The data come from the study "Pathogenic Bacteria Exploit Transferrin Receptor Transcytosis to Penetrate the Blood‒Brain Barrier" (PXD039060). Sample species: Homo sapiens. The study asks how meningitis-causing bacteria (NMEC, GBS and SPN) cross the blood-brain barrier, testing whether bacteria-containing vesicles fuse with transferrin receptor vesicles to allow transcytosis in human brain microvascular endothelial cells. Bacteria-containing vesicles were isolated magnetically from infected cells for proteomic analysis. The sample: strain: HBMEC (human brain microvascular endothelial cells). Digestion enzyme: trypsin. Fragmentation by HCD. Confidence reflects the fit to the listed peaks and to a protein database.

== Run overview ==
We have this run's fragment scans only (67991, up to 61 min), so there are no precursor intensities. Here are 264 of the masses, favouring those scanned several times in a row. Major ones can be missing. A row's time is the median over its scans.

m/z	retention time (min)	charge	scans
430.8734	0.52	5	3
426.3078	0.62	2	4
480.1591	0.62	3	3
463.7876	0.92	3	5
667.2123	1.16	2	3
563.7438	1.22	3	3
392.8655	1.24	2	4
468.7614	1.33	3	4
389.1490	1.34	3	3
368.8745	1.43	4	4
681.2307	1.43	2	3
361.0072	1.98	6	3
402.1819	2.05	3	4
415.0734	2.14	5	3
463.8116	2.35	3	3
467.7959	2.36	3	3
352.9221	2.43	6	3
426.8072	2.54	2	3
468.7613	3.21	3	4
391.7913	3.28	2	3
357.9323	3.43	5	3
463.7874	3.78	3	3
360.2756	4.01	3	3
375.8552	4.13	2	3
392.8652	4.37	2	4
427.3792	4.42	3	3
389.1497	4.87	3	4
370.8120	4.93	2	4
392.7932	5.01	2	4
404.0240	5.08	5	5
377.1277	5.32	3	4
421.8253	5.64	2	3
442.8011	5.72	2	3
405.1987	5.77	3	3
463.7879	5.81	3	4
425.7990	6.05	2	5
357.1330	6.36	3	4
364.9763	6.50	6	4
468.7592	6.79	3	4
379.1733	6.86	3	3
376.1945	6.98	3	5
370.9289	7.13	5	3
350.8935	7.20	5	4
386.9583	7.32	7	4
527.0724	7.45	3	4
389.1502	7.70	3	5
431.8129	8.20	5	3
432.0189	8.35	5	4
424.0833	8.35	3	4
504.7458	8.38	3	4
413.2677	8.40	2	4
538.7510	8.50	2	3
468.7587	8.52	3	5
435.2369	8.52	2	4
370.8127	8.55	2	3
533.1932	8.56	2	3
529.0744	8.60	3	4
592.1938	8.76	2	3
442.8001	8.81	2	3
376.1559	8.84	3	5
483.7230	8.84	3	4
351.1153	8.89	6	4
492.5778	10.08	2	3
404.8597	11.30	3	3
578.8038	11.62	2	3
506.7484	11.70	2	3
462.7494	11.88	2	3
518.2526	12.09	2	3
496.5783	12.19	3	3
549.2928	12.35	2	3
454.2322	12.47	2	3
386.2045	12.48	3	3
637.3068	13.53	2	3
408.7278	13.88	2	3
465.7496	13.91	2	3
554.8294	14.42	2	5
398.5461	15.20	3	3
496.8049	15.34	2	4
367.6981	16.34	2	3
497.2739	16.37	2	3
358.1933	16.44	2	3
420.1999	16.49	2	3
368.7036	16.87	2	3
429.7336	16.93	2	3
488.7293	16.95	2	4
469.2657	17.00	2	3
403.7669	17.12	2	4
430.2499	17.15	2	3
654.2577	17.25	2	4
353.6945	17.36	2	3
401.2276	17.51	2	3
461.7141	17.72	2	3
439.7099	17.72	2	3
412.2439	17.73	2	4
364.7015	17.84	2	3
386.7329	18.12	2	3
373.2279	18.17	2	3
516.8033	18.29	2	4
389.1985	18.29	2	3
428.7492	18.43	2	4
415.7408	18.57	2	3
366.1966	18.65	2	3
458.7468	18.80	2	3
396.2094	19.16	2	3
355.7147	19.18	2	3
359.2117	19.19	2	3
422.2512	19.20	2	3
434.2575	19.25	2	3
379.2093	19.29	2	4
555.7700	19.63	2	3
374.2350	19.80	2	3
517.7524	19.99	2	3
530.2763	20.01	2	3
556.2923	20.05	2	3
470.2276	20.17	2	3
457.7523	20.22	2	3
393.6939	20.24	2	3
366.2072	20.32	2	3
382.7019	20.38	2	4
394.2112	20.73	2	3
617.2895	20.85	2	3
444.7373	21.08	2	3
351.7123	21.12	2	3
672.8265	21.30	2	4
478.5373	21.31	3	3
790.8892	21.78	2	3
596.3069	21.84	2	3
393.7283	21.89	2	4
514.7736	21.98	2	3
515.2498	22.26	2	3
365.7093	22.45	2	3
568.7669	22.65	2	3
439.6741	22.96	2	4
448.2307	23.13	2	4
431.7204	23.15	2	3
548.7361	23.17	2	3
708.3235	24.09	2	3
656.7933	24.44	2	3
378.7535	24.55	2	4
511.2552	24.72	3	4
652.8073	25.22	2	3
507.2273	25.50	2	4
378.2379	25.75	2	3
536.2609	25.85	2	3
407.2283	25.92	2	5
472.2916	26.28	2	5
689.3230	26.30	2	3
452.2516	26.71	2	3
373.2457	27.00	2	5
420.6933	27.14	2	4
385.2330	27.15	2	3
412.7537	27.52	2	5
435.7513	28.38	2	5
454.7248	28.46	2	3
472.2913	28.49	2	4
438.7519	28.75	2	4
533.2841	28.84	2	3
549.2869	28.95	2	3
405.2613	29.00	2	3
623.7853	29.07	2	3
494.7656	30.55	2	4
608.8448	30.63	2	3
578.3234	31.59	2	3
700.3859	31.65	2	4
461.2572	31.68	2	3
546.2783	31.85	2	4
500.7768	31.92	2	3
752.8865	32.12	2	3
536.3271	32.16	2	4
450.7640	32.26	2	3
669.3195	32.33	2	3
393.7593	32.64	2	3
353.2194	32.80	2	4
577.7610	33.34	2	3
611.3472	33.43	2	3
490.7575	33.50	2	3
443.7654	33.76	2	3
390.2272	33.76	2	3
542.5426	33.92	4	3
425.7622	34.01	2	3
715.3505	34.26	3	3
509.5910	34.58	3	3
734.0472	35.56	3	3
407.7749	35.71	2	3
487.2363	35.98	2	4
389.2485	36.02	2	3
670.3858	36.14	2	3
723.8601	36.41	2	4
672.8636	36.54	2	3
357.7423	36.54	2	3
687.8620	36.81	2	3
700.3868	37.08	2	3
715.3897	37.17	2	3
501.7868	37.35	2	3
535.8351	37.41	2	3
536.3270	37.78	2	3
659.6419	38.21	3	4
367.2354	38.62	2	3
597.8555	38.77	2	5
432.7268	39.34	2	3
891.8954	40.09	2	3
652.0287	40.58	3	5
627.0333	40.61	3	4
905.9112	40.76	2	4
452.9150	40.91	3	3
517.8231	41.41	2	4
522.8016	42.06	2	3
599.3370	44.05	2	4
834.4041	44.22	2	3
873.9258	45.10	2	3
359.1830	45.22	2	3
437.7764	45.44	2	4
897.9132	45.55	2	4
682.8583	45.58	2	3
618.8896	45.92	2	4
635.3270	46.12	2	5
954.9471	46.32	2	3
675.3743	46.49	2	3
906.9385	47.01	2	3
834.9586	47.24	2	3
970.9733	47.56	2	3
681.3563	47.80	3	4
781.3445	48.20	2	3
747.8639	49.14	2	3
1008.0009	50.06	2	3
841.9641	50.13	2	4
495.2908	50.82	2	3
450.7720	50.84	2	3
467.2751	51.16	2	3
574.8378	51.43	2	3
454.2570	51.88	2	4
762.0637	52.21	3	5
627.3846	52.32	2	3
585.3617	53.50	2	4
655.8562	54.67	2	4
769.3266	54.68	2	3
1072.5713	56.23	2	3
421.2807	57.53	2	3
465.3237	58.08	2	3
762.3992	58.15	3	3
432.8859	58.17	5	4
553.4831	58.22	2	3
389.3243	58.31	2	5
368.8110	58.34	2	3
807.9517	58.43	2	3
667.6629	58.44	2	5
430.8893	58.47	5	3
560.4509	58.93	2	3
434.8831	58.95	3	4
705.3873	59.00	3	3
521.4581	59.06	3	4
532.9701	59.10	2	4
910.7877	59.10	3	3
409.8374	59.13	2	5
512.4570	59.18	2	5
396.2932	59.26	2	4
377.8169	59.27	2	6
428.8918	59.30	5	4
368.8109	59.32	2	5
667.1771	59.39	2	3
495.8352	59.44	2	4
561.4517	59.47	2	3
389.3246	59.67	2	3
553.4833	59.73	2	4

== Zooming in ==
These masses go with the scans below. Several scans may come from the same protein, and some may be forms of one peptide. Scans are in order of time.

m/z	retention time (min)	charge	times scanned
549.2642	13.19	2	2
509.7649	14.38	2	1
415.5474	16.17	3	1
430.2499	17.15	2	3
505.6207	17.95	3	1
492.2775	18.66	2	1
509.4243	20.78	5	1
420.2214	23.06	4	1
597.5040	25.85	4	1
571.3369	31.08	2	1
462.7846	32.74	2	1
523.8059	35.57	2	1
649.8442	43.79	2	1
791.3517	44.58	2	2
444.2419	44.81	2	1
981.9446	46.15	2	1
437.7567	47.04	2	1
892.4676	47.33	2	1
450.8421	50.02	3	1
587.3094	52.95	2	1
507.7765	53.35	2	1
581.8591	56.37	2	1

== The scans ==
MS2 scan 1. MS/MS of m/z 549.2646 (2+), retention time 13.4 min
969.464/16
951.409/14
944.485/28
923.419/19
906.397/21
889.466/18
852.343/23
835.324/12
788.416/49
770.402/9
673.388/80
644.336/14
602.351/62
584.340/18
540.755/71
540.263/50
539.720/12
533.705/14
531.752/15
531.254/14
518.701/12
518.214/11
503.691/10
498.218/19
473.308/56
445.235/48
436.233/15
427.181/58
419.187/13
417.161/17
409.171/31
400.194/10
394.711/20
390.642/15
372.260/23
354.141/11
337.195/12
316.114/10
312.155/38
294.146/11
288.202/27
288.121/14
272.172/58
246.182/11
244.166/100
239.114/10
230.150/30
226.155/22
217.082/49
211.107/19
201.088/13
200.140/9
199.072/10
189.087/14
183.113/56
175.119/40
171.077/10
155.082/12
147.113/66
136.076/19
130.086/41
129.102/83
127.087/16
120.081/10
Putative peptide: QGQDNLSSVK + a sodium ion in place of a proton (+21.982 Da) (site open)
Confidence: 0.25
Alternative assignments: other, 0.75
Peak identities:
y1	147.113
y2	246.182
y9	969.464
b8	852.343
b9	951.409
y1-H2O	129.102
y1-NH3	130.086
b8-NH3	835.324
a9	923.419
p-H2O++	540.263
p-NH3++	540.755

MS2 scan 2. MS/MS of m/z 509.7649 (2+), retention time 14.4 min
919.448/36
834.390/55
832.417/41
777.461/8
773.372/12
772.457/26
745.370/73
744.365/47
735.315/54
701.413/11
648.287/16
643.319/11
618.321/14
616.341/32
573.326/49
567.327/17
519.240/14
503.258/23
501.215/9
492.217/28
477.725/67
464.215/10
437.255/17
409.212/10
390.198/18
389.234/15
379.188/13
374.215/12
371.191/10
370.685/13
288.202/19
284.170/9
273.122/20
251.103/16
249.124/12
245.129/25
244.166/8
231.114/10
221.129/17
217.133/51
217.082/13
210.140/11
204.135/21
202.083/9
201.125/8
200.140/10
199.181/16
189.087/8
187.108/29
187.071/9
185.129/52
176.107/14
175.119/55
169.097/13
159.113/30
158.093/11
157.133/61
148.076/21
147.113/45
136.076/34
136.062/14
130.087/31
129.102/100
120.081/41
Putative peptide: VSSELEQAR
Confidence: 0.99
Peak identities:
y1	175.119
y3	374.215
y4	503.258
y5	616.341
y7	832.417
y8	919.448
b2	187.108
b7	773.372
y1-NH3	158.093
b2-H2O	169.097
a2	159.113
a7	745.370
int(LEQ)	371.191

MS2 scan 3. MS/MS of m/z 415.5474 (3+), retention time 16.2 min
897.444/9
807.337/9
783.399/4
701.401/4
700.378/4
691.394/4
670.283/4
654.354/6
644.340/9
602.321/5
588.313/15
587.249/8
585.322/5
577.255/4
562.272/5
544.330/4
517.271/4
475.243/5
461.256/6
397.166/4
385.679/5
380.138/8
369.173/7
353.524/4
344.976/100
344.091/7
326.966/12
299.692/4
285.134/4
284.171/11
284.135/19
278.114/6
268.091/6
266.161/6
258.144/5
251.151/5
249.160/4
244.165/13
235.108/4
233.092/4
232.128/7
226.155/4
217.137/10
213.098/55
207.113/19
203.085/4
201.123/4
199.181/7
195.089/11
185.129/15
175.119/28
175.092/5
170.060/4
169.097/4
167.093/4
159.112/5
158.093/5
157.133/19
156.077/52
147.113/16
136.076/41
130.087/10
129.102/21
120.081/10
Putative peptide: LAYNEEQIHK
Confidence: 0.99
Peak identities:
y1	147.113
y2	284.171
y5	654.354
y6	783.399
y7	897.444
b2	185.129
y1-H2O	129.102
y1-NH3	130.087
y2-H2O	266.161
a2	157.133
immonium Y	136.076

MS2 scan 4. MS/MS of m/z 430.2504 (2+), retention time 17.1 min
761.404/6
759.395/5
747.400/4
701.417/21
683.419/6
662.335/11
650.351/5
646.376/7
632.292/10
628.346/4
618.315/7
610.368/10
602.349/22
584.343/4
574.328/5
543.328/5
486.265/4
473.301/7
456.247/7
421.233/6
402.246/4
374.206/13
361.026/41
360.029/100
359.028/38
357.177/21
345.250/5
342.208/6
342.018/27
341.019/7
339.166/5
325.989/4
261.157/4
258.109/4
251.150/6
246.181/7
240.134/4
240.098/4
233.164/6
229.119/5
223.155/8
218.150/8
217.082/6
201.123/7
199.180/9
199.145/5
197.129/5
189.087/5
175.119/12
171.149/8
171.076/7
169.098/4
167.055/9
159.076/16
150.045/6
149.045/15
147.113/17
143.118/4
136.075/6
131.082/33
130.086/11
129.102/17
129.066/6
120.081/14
Putative peptide: SAVEQVVK
Confidence: 0.99
Peak identities:
y1	147.113
y2	246.181
y3	345.250
y5	602.349
y6	701.417
b2	159.076
y1-H2O	129.102
y1-NH3	130.086
y5-H2O	584.343
y6-H2O++	342.208
b3-H2O	240.134
a2	131.082
int(VEQ-H2O)	339.166
int(VEQ)	357.177
int(VEQV)	456.247

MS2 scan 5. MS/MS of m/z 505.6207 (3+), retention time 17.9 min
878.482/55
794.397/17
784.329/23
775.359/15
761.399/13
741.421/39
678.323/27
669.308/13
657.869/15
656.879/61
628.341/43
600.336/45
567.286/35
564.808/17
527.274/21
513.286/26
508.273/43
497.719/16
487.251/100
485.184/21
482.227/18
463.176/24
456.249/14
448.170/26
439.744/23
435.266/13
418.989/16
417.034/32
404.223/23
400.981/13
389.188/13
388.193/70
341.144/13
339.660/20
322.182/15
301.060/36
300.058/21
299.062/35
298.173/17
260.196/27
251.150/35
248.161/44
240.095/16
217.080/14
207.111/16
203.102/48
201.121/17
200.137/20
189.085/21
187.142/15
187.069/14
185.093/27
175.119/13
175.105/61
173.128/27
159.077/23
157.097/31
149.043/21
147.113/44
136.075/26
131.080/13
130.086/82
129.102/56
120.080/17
Putative peptide: TTLALHHLSSGHLK
Confidence: 0.99
Peak identities:
y1	147.113
y2	260.196
y6	628.341
y7	741.421
y8	878.482
y8++	439.744
y9++	508.273
y11++	600.336
y12++	656.879
b2	203.102
y1-H2O	129.102
y1-NH3	130.086
b2-H2O	185.093
b3-H2O	298.173
a2	175.105

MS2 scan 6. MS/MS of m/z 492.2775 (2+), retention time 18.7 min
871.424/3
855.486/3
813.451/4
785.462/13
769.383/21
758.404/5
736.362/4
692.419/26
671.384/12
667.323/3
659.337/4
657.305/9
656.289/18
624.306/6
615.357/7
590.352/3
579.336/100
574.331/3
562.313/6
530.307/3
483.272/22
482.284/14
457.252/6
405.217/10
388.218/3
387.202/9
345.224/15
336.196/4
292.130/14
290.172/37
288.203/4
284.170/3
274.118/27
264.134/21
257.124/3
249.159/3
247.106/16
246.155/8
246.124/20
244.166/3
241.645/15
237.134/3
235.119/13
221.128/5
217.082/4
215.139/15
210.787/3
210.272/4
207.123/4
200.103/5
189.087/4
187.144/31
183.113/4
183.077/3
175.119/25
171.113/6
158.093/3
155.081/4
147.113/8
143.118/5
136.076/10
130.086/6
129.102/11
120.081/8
Putative peptide: QYLPHVAR
Confidence: 0.99
Peak identities:
y1	175.119
y2	246.155
y3	345.224
y4	482.284
y4++	241.645
y5	579.336
y5++	290.172
y6	692.419
y7	855.486
b2	292.130
b3	405.217
y1-NH3	158.093
y5-NH3	562.313
b2-H2O	274.118
b3-H2O	387.202
a2	264.134
p-H2O++	483.272
int(VA-CO)	143.118
int(VA)	171.113
int(PH-CO)	207.123
int(PH)	235.119
int(HV)	237.134
immonium Y	136.076

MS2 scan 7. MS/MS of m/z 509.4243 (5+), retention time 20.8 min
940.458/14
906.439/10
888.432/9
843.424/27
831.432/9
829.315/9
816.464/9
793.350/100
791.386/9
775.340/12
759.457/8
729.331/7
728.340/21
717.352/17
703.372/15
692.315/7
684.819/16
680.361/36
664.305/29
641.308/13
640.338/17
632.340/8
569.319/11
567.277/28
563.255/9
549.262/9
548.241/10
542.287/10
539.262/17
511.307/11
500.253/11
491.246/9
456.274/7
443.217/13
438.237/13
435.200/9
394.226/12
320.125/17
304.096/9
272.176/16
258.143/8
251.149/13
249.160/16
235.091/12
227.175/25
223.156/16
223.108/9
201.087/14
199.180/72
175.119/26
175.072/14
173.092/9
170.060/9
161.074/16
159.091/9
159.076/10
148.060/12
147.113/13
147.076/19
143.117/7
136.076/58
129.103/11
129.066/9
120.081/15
Putative peptide: GMGGHGYGGAGDASSGFHGGHFVHMR
Confidence: 0.90
Peak identities:
y1	175.119
y3	443.217
y4	542.287
y8	940.458
y9++	539.262
y11++	641.308
y12++	684.819
y13++	728.340
a2	161.074
immonium F	120.081
immonium Y	136.076

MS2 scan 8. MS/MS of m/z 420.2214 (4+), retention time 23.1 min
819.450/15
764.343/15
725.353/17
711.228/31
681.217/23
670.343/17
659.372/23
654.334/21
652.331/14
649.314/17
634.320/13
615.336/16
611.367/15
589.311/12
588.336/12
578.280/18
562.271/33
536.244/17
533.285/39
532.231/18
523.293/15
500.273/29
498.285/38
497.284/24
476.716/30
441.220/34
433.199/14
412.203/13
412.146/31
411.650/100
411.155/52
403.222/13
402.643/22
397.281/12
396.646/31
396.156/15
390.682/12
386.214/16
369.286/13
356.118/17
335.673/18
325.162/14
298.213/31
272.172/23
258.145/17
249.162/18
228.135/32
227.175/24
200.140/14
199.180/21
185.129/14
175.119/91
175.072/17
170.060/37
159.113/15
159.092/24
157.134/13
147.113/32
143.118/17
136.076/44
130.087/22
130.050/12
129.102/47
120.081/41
Putative peptide: LLAVVTESTDAHHER
Confidence: 0.99
Peak identities:
y1	175.119
y3	441.220
y4	578.280
y5	649.314
y5++	325.162
y6	764.343
y7++	433.199
y8++	476.716
b2	227.175
b3	298.213
b4	397.281
y9-H2O++	532.231
a2	199.180
a4	369.286

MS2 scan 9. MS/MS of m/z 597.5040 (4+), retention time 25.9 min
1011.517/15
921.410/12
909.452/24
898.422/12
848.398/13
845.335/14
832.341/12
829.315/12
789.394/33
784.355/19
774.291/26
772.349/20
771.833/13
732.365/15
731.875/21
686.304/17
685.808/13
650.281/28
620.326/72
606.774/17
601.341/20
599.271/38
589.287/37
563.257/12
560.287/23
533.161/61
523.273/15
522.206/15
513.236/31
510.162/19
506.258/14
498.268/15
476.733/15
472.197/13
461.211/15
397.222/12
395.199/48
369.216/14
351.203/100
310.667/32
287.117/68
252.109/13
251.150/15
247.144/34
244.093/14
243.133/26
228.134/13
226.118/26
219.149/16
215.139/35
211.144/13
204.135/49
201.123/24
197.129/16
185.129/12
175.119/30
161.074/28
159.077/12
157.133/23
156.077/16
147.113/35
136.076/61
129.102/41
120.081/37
Relative to scan 7, this peptide measures about 156.10 Da lighter. Moved by the same mass, divided by the ion's charge: scan 7's y3 to 287.117 (y2 here), y8 to 784.355 (y7 here), y9++ to 461.211 (y8++ here), y11++ to 563.257 (y10++ here), y12++ to 606.774 (y11++ here).
Putative peptide: GMGGHGYGGAGDASSGFHGGHFVHM
Confidence: 0.90
Peak identities:
y2	287.117
y7	784.355
y8	921.410
y8++	461.211
y10++	563.257
y11++	606.774
y12++	650.281
y13++	685.808
y15++	771.833
b9	774.291
b10	845.335
a2	161.074
int(AGD)	244.093
int(GGH)	252.109
immonium F	120.081
immonium Y	136.076
y13++ 13C	686.304

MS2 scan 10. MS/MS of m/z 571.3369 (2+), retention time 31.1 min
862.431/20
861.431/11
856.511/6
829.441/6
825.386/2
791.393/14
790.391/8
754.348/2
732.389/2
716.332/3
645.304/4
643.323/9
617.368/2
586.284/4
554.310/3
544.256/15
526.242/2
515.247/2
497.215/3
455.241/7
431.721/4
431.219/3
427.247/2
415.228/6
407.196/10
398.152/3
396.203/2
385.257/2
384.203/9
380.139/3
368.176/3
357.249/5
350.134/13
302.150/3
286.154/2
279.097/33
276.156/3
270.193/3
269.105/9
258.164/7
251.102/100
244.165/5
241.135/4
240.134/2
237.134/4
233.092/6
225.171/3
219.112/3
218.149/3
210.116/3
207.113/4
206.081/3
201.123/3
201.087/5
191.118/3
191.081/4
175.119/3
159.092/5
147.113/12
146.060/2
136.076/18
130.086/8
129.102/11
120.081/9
Putative peptide: WVELEKPLK
Confidence: 0.90
Peak identities:
y1	147.113
y3	357.249
y7	856.511
b2	286.154
y1-H2O	129.102
y1-NH3	130.086
b6-H2O++	384.203
a2	258.164
immonium W	159.092
Probable second peptide in the scan: DYAFVHMEK/2 at m/z 570.27, with y2 276.156, b2 279.097, b3 350.134, y3 407.196, y4 544.256, y5 643.323, y6 790.391, y7 861.431

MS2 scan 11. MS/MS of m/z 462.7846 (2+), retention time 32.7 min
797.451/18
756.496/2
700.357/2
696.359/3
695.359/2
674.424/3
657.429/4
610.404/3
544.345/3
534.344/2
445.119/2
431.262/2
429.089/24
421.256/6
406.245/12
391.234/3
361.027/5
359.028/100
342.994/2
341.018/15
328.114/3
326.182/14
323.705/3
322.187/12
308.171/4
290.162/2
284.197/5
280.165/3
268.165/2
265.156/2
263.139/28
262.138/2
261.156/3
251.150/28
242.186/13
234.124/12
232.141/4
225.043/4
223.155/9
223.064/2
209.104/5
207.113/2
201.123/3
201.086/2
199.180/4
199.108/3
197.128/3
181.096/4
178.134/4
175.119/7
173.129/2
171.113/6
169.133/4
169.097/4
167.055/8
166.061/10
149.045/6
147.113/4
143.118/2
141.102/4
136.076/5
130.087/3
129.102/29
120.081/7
Putative peptide: LHAVLKPF
Confidence: 0.90
Peak identities:
y2	263.139
y3	391.234
y6	674.424
y7++	406.245
b2	251.150
b3	322.187
b4	421.256
b5	534.344
a2	223.155
int(AVL)	284.197
int(HAV)	308.171
immonium F	120.081

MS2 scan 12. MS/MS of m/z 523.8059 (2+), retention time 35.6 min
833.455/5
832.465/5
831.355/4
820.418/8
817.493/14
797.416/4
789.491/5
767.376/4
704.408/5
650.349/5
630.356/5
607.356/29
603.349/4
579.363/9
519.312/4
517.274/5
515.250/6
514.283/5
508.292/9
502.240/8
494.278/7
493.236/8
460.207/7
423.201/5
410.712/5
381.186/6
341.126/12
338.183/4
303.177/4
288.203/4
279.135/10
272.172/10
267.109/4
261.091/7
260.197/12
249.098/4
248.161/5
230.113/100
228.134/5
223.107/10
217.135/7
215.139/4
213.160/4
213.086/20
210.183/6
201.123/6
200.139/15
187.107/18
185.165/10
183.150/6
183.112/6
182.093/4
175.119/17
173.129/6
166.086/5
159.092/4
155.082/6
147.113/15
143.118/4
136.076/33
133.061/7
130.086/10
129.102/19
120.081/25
Putative peptide: LLSHGVPLPN
Confidence: 0.99
Peak identities:
y1	133.061
y2	230.113
b5	508.292
b6	607.356
b7	704.408
b8	817.493
y2-NH3	213.086
a6	579.363
int(LSH)	338.183
int(SHGV)	381.186

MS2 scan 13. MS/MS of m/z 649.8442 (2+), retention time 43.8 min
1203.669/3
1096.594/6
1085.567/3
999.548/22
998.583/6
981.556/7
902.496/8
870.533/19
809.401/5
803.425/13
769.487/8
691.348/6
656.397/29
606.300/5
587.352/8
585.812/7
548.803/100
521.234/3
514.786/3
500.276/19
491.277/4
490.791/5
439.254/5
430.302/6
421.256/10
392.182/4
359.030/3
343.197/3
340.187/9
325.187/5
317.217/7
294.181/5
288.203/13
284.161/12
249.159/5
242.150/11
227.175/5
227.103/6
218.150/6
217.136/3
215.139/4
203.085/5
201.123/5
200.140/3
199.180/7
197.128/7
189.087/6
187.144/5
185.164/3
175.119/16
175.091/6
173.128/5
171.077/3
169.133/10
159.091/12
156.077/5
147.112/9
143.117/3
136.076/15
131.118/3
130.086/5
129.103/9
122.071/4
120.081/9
Putative peptide: MAPPVTDLGELR
Confidence: 0.99
Peak identities:
y1	175.119
y2	288.203
y5	587.352
y7	803.425
y8	902.496
y9	999.548
y9++	500.276
y10	1096.594
y10++	548.803
b2	203.085
a2	175.091
int(PPV)	294.181

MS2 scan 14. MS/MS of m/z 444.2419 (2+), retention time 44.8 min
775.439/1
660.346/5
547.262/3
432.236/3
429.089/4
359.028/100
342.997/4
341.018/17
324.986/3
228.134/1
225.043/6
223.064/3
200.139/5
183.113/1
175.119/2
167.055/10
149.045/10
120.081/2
Putative peptide: NLLDAWR
Confidence: 0.90
Peak identities:
y1	175.119
y3	432.236
y4	547.262
y5	660.346
b2	228.134
a2	200.139

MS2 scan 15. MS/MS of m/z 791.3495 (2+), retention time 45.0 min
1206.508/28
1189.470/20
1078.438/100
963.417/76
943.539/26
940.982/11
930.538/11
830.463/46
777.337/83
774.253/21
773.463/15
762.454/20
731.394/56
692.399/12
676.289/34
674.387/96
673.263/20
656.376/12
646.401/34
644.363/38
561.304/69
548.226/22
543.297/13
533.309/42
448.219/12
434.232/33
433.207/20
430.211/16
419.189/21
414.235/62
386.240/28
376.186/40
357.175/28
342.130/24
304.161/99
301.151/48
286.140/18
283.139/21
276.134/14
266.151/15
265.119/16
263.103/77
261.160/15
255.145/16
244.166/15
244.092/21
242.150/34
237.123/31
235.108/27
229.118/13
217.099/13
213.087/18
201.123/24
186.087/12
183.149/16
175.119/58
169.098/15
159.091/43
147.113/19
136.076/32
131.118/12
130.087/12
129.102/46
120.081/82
Putative peptide: FDLQDWTQEDER
Confidence: 0.99
Peak identities:
y1	175.119
y2	304.161
y3	419.189
y4	548.226
y5	676.289
y6	777.337
y7	963.417
y8	1078.438
y9	1206.508
b2	263.103
b3	376.186
y9-NH3	1189.470
a2	235.108
int(DLQ)	357.175
immonium F	120.081
immonium W	159.091

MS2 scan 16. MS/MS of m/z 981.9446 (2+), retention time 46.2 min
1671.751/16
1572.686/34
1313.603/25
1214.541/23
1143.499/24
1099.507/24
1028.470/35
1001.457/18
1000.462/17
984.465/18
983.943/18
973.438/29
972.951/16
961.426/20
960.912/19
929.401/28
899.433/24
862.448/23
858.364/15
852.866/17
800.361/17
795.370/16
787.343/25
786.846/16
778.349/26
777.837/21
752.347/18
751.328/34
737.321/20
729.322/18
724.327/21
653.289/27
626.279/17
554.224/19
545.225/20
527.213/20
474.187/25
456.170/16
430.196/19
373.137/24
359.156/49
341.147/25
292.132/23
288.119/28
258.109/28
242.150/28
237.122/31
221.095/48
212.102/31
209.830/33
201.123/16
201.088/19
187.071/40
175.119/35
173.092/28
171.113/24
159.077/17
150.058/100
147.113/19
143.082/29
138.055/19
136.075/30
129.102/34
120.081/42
Putative peptide: ATGEADVEFVTHEDAVAAM
Confidence: 0.99
Peak identities:
y1	150.058
y2	221.095
y3	292.132
b2	173.092
b4	359.156
b5	430.196
b6	545.225
b14++	751.328
b15	1572.686
b15++	786.846
b16	1671.751
b3-H2O	212.102
b4-H2O	341.147
b6-H2O	527.213
b7-H2O	626.279
b10-H2O	1001.457
b15-H2O++	777.837
p-NH3++	973.438
int(AVA)	242.150
int(GEA)	258.109
int(TGE)	288.119
int(GEAD)	373.137
immonium F	120.081
b15++ 13C	787.343

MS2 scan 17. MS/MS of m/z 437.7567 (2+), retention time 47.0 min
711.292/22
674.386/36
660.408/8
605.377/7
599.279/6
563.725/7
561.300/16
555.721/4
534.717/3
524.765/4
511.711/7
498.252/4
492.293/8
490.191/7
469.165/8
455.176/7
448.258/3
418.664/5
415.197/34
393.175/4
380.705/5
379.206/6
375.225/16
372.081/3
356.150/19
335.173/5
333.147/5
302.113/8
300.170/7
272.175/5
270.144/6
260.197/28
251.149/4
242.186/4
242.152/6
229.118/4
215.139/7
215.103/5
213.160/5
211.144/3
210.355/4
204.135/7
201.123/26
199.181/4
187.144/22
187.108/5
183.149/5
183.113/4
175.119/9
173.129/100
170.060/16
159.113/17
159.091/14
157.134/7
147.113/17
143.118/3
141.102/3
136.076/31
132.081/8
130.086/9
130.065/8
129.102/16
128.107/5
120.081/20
Putative peptide: SILWDLK
Confidence: 0.99
Peak identities:
y1	147.113
y2	260.197
y3	375.225
y4	561.300
y5	674.386
b2	201.123
y1-H2O	129.102
y1-NH3	130.086
y2-H2O	242.186
b2-H2O	183.113
a2	173.129
int(LWD)	415.197
immonium W	159.091

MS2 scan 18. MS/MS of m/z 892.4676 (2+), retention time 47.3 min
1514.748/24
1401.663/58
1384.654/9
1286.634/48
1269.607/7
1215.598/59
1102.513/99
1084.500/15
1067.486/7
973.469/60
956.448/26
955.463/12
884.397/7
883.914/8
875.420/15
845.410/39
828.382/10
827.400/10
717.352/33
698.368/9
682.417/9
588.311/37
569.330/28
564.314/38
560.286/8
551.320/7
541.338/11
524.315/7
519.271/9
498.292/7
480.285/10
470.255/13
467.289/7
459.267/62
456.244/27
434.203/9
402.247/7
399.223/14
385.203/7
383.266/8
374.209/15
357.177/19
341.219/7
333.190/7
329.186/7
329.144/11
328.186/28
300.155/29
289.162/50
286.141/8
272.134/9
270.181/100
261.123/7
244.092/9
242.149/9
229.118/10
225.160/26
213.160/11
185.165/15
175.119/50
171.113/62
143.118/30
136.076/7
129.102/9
Putative peptide: GIVLDALEQQEEGINR
Confidence: 0.99
Peak identities:
y1	175.119
y2	289.162
y3	402.247
y4	459.267
y5	588.311
y6	717.352
y7	845.410
y8	973.469
y9	1102.513
y10	1215.598
y11	1286.634
y12	1401.663
y13	1514.748
b2	171.113
b3	270.181
b4	383.266
b5	498.292
b6	569.330
b7	682.417
y2-NH3	272.134
y7-H2O	827.400
y7-NH3	828.382
y8-H2O	955.463
y8-NH3	956.448
y9-H2O	1084.500
y11-NH3	1269.607
b5-H2O	480.285
b6-H2O	551.320
a2	143.118
a6	541.338
int(IV-CO)	185.165
int(IV)	213.160
int(LD)	229.118
int(LDA)	300.155
int(VLD)	328.186
int(VLDA)	399.223

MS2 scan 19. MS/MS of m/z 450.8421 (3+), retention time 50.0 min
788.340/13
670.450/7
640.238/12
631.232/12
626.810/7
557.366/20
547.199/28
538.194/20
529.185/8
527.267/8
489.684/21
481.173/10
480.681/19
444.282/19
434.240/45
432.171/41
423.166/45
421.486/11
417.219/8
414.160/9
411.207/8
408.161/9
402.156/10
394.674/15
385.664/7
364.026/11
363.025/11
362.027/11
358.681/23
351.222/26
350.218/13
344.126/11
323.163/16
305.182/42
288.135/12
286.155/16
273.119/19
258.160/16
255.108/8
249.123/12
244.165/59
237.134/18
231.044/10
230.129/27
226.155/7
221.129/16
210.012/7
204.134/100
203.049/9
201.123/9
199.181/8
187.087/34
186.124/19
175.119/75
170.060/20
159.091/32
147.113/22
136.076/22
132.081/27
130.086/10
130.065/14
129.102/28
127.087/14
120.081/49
Putative peptide: AWDDFFPGSDR plus a calcium ion in place of two protons (+37.947 Da), site not determined
Confidence: 0.90
Peak identities:
y1	175.119
y7++	432.171
y8++	489.684
y9++	547.199
y10++	640.238
y7-H2O++	423.166
y8-H2O++	480.681
y8-NH3++	481.173
y9-H2O++	538.194
y10-H2O++	631.232
a2	230.129
immonium F	120.081
immonium W	159.091

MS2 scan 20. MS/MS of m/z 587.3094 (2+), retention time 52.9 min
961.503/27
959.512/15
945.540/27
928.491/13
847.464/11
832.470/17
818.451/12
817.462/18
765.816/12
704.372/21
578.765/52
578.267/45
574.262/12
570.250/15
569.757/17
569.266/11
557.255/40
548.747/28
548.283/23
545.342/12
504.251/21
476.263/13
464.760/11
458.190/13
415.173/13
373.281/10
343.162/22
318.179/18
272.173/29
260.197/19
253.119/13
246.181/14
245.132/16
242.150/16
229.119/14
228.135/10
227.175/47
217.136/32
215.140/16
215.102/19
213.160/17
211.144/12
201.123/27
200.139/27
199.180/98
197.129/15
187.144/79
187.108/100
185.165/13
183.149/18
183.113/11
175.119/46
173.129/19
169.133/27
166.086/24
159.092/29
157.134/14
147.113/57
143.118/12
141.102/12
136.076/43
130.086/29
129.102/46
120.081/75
Putative peptide: DVNNWWIVK
Confidence: 0.98
Peak identities:
y1	147.113
y2	246.181
y4	545.342
y7	959.512
b2	215.102
y1-H2O	129.102
y1-NH3	130.086
a2	187.108
immonium W	159.092

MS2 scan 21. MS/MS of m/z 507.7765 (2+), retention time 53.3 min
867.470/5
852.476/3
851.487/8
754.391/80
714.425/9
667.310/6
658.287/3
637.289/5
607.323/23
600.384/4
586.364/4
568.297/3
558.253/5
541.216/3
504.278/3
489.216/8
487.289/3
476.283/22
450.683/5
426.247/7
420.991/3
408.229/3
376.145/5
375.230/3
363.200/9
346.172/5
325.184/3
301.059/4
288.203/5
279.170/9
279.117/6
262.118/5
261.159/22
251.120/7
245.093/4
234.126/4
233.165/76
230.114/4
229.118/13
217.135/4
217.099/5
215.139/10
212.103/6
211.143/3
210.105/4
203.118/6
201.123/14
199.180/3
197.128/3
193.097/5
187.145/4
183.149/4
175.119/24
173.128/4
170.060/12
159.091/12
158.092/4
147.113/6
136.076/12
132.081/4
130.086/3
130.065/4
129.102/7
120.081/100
Putative peptide: FIFMLSTR
Confidence: 0.99
Peak identities:
y1	175.119
y3	363.200
y4	476.283
y5	607.323
y6	754.391
y7	867.470
b2	261.159
b3	408.229
y1-NH3	158.092
y3-NH3	346.172
a2	233.165
int(LS-CO)	173.128
int(LS)	201.123
int(FM-CO)	251.120
int(FM)	279.117
immonium F	120.081

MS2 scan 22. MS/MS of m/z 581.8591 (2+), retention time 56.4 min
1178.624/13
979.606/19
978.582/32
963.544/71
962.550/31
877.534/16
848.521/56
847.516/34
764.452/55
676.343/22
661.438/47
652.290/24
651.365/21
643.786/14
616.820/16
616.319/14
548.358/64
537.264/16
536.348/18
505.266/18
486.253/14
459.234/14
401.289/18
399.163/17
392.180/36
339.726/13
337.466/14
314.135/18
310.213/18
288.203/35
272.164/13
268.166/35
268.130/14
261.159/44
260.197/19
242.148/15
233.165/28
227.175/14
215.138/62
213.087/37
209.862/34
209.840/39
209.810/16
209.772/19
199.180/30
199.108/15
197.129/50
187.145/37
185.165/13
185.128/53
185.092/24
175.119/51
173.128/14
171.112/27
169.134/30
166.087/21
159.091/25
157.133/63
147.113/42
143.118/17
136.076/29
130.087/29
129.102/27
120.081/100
Putative peptide: ALTLLDYLIK
Confidence: 0.90
Alternative assignments: ALTLLDYLLK, 0.10
Peak identities for the leading candidate:
y1	147.113
y2	260.197
y4	536.348
y5	651.365
y6	764.452
y7	877.534
y8	978.582
b2	185.128
y1-H2O	129.102
y1-NH3	130.087
b3-H2O	268.166
a2	157.133
int(LDY)	392.180
int(LLDY)	505.266
immonium Y	136.076

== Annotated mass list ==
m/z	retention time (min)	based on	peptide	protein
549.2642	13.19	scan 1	QGQDNLSSVK plus a sodium ion in place of a proton (+21.982 Da), site not determined (only a guess)	ERP29, if the peptide is right
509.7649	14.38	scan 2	VSSELEQAR	EPN2
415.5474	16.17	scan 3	LAYNEEQIHK	TBK1
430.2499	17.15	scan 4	SAVEQVVK	RNF20
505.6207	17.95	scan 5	TTLALHHLSSGHLK	EMC1
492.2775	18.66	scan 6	QYLPHVAR	SURF4
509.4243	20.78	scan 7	GMGGHGYGGAGDASSGFHGGHFVHMR	HNRNPH3
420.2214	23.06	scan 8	LLAVVTESTDAHHER	EMC1
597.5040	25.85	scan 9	GMGGHGYGGAGDASSGFHGGHFVHM	HNRNPH3
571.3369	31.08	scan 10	WVELEKPLK	PTPN14
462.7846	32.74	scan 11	LHAVLKPF	SMARCA1
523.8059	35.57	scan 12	LLSHGVPLPN	NUP160
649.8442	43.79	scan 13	MAPPVTDLGELR	CPOX
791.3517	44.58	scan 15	FDLQDWTQEDER	SUCLA2
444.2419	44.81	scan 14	NLLDAWR	MIOS (or a close relative)
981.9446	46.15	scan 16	ATGEADVEFVTHEDAVAAM	HNRNPH3
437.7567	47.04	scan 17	SILWDLK	SURF4
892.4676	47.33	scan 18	GIVLDALEQQEEGINR	ARL6IP5
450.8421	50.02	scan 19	AWDDFFPGSDR and a calcium ion in place of two protons (+37.947 Da), position not fixed by the fragments	ARL6IP5
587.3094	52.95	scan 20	DVNNWWIVK	POMT1
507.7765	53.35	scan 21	FIFMLSTR	SMARCA1
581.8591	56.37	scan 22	ALTLLDYLIK	EPN2 (or a close relative)

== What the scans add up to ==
- Scans 2 and 22: 2 peptides of Epsin-2 (EPN2, O95208). These scans cover residues 77-86 and 261-269 of its 641 residues. 1 of the peptides could also come from a close relative.
- Scans 5 and 8: 2 peptides of ER membrane protein complex subunit 1 (EMC1, Q8N766). These scans cover residues 149-162 and 740-754 of its 993 residues.
- Scans 6 and 17: 2 peptides of Surfeit locus protein 4 (SURF4, O15260). These scans cover residues 23-30 and 109-115 of its 269 residues.
- Scans 7, 9 and 16: 3 peptides of Heterogeneous nuclear ribonucleoprotein H3 (HNRNPH3, P31942). These scans cover residues 175-200 and 233-251 of its 346 residues.
- Scans 11 and 21: 2 peptides of SWI/SNF-related matrix-associated actin-dependent regulator of chromatin subfamily A member 1 (SMARCA1, P28370). These scans cover residues 387-394 and 556-563 of its 1042 residues.
- Scans 18 and 19: 2 peptides of PRA1 family protein 3 (ARL6IP5, O75915). These scans cover residues 10-20 and 163-178 of its 188 residues.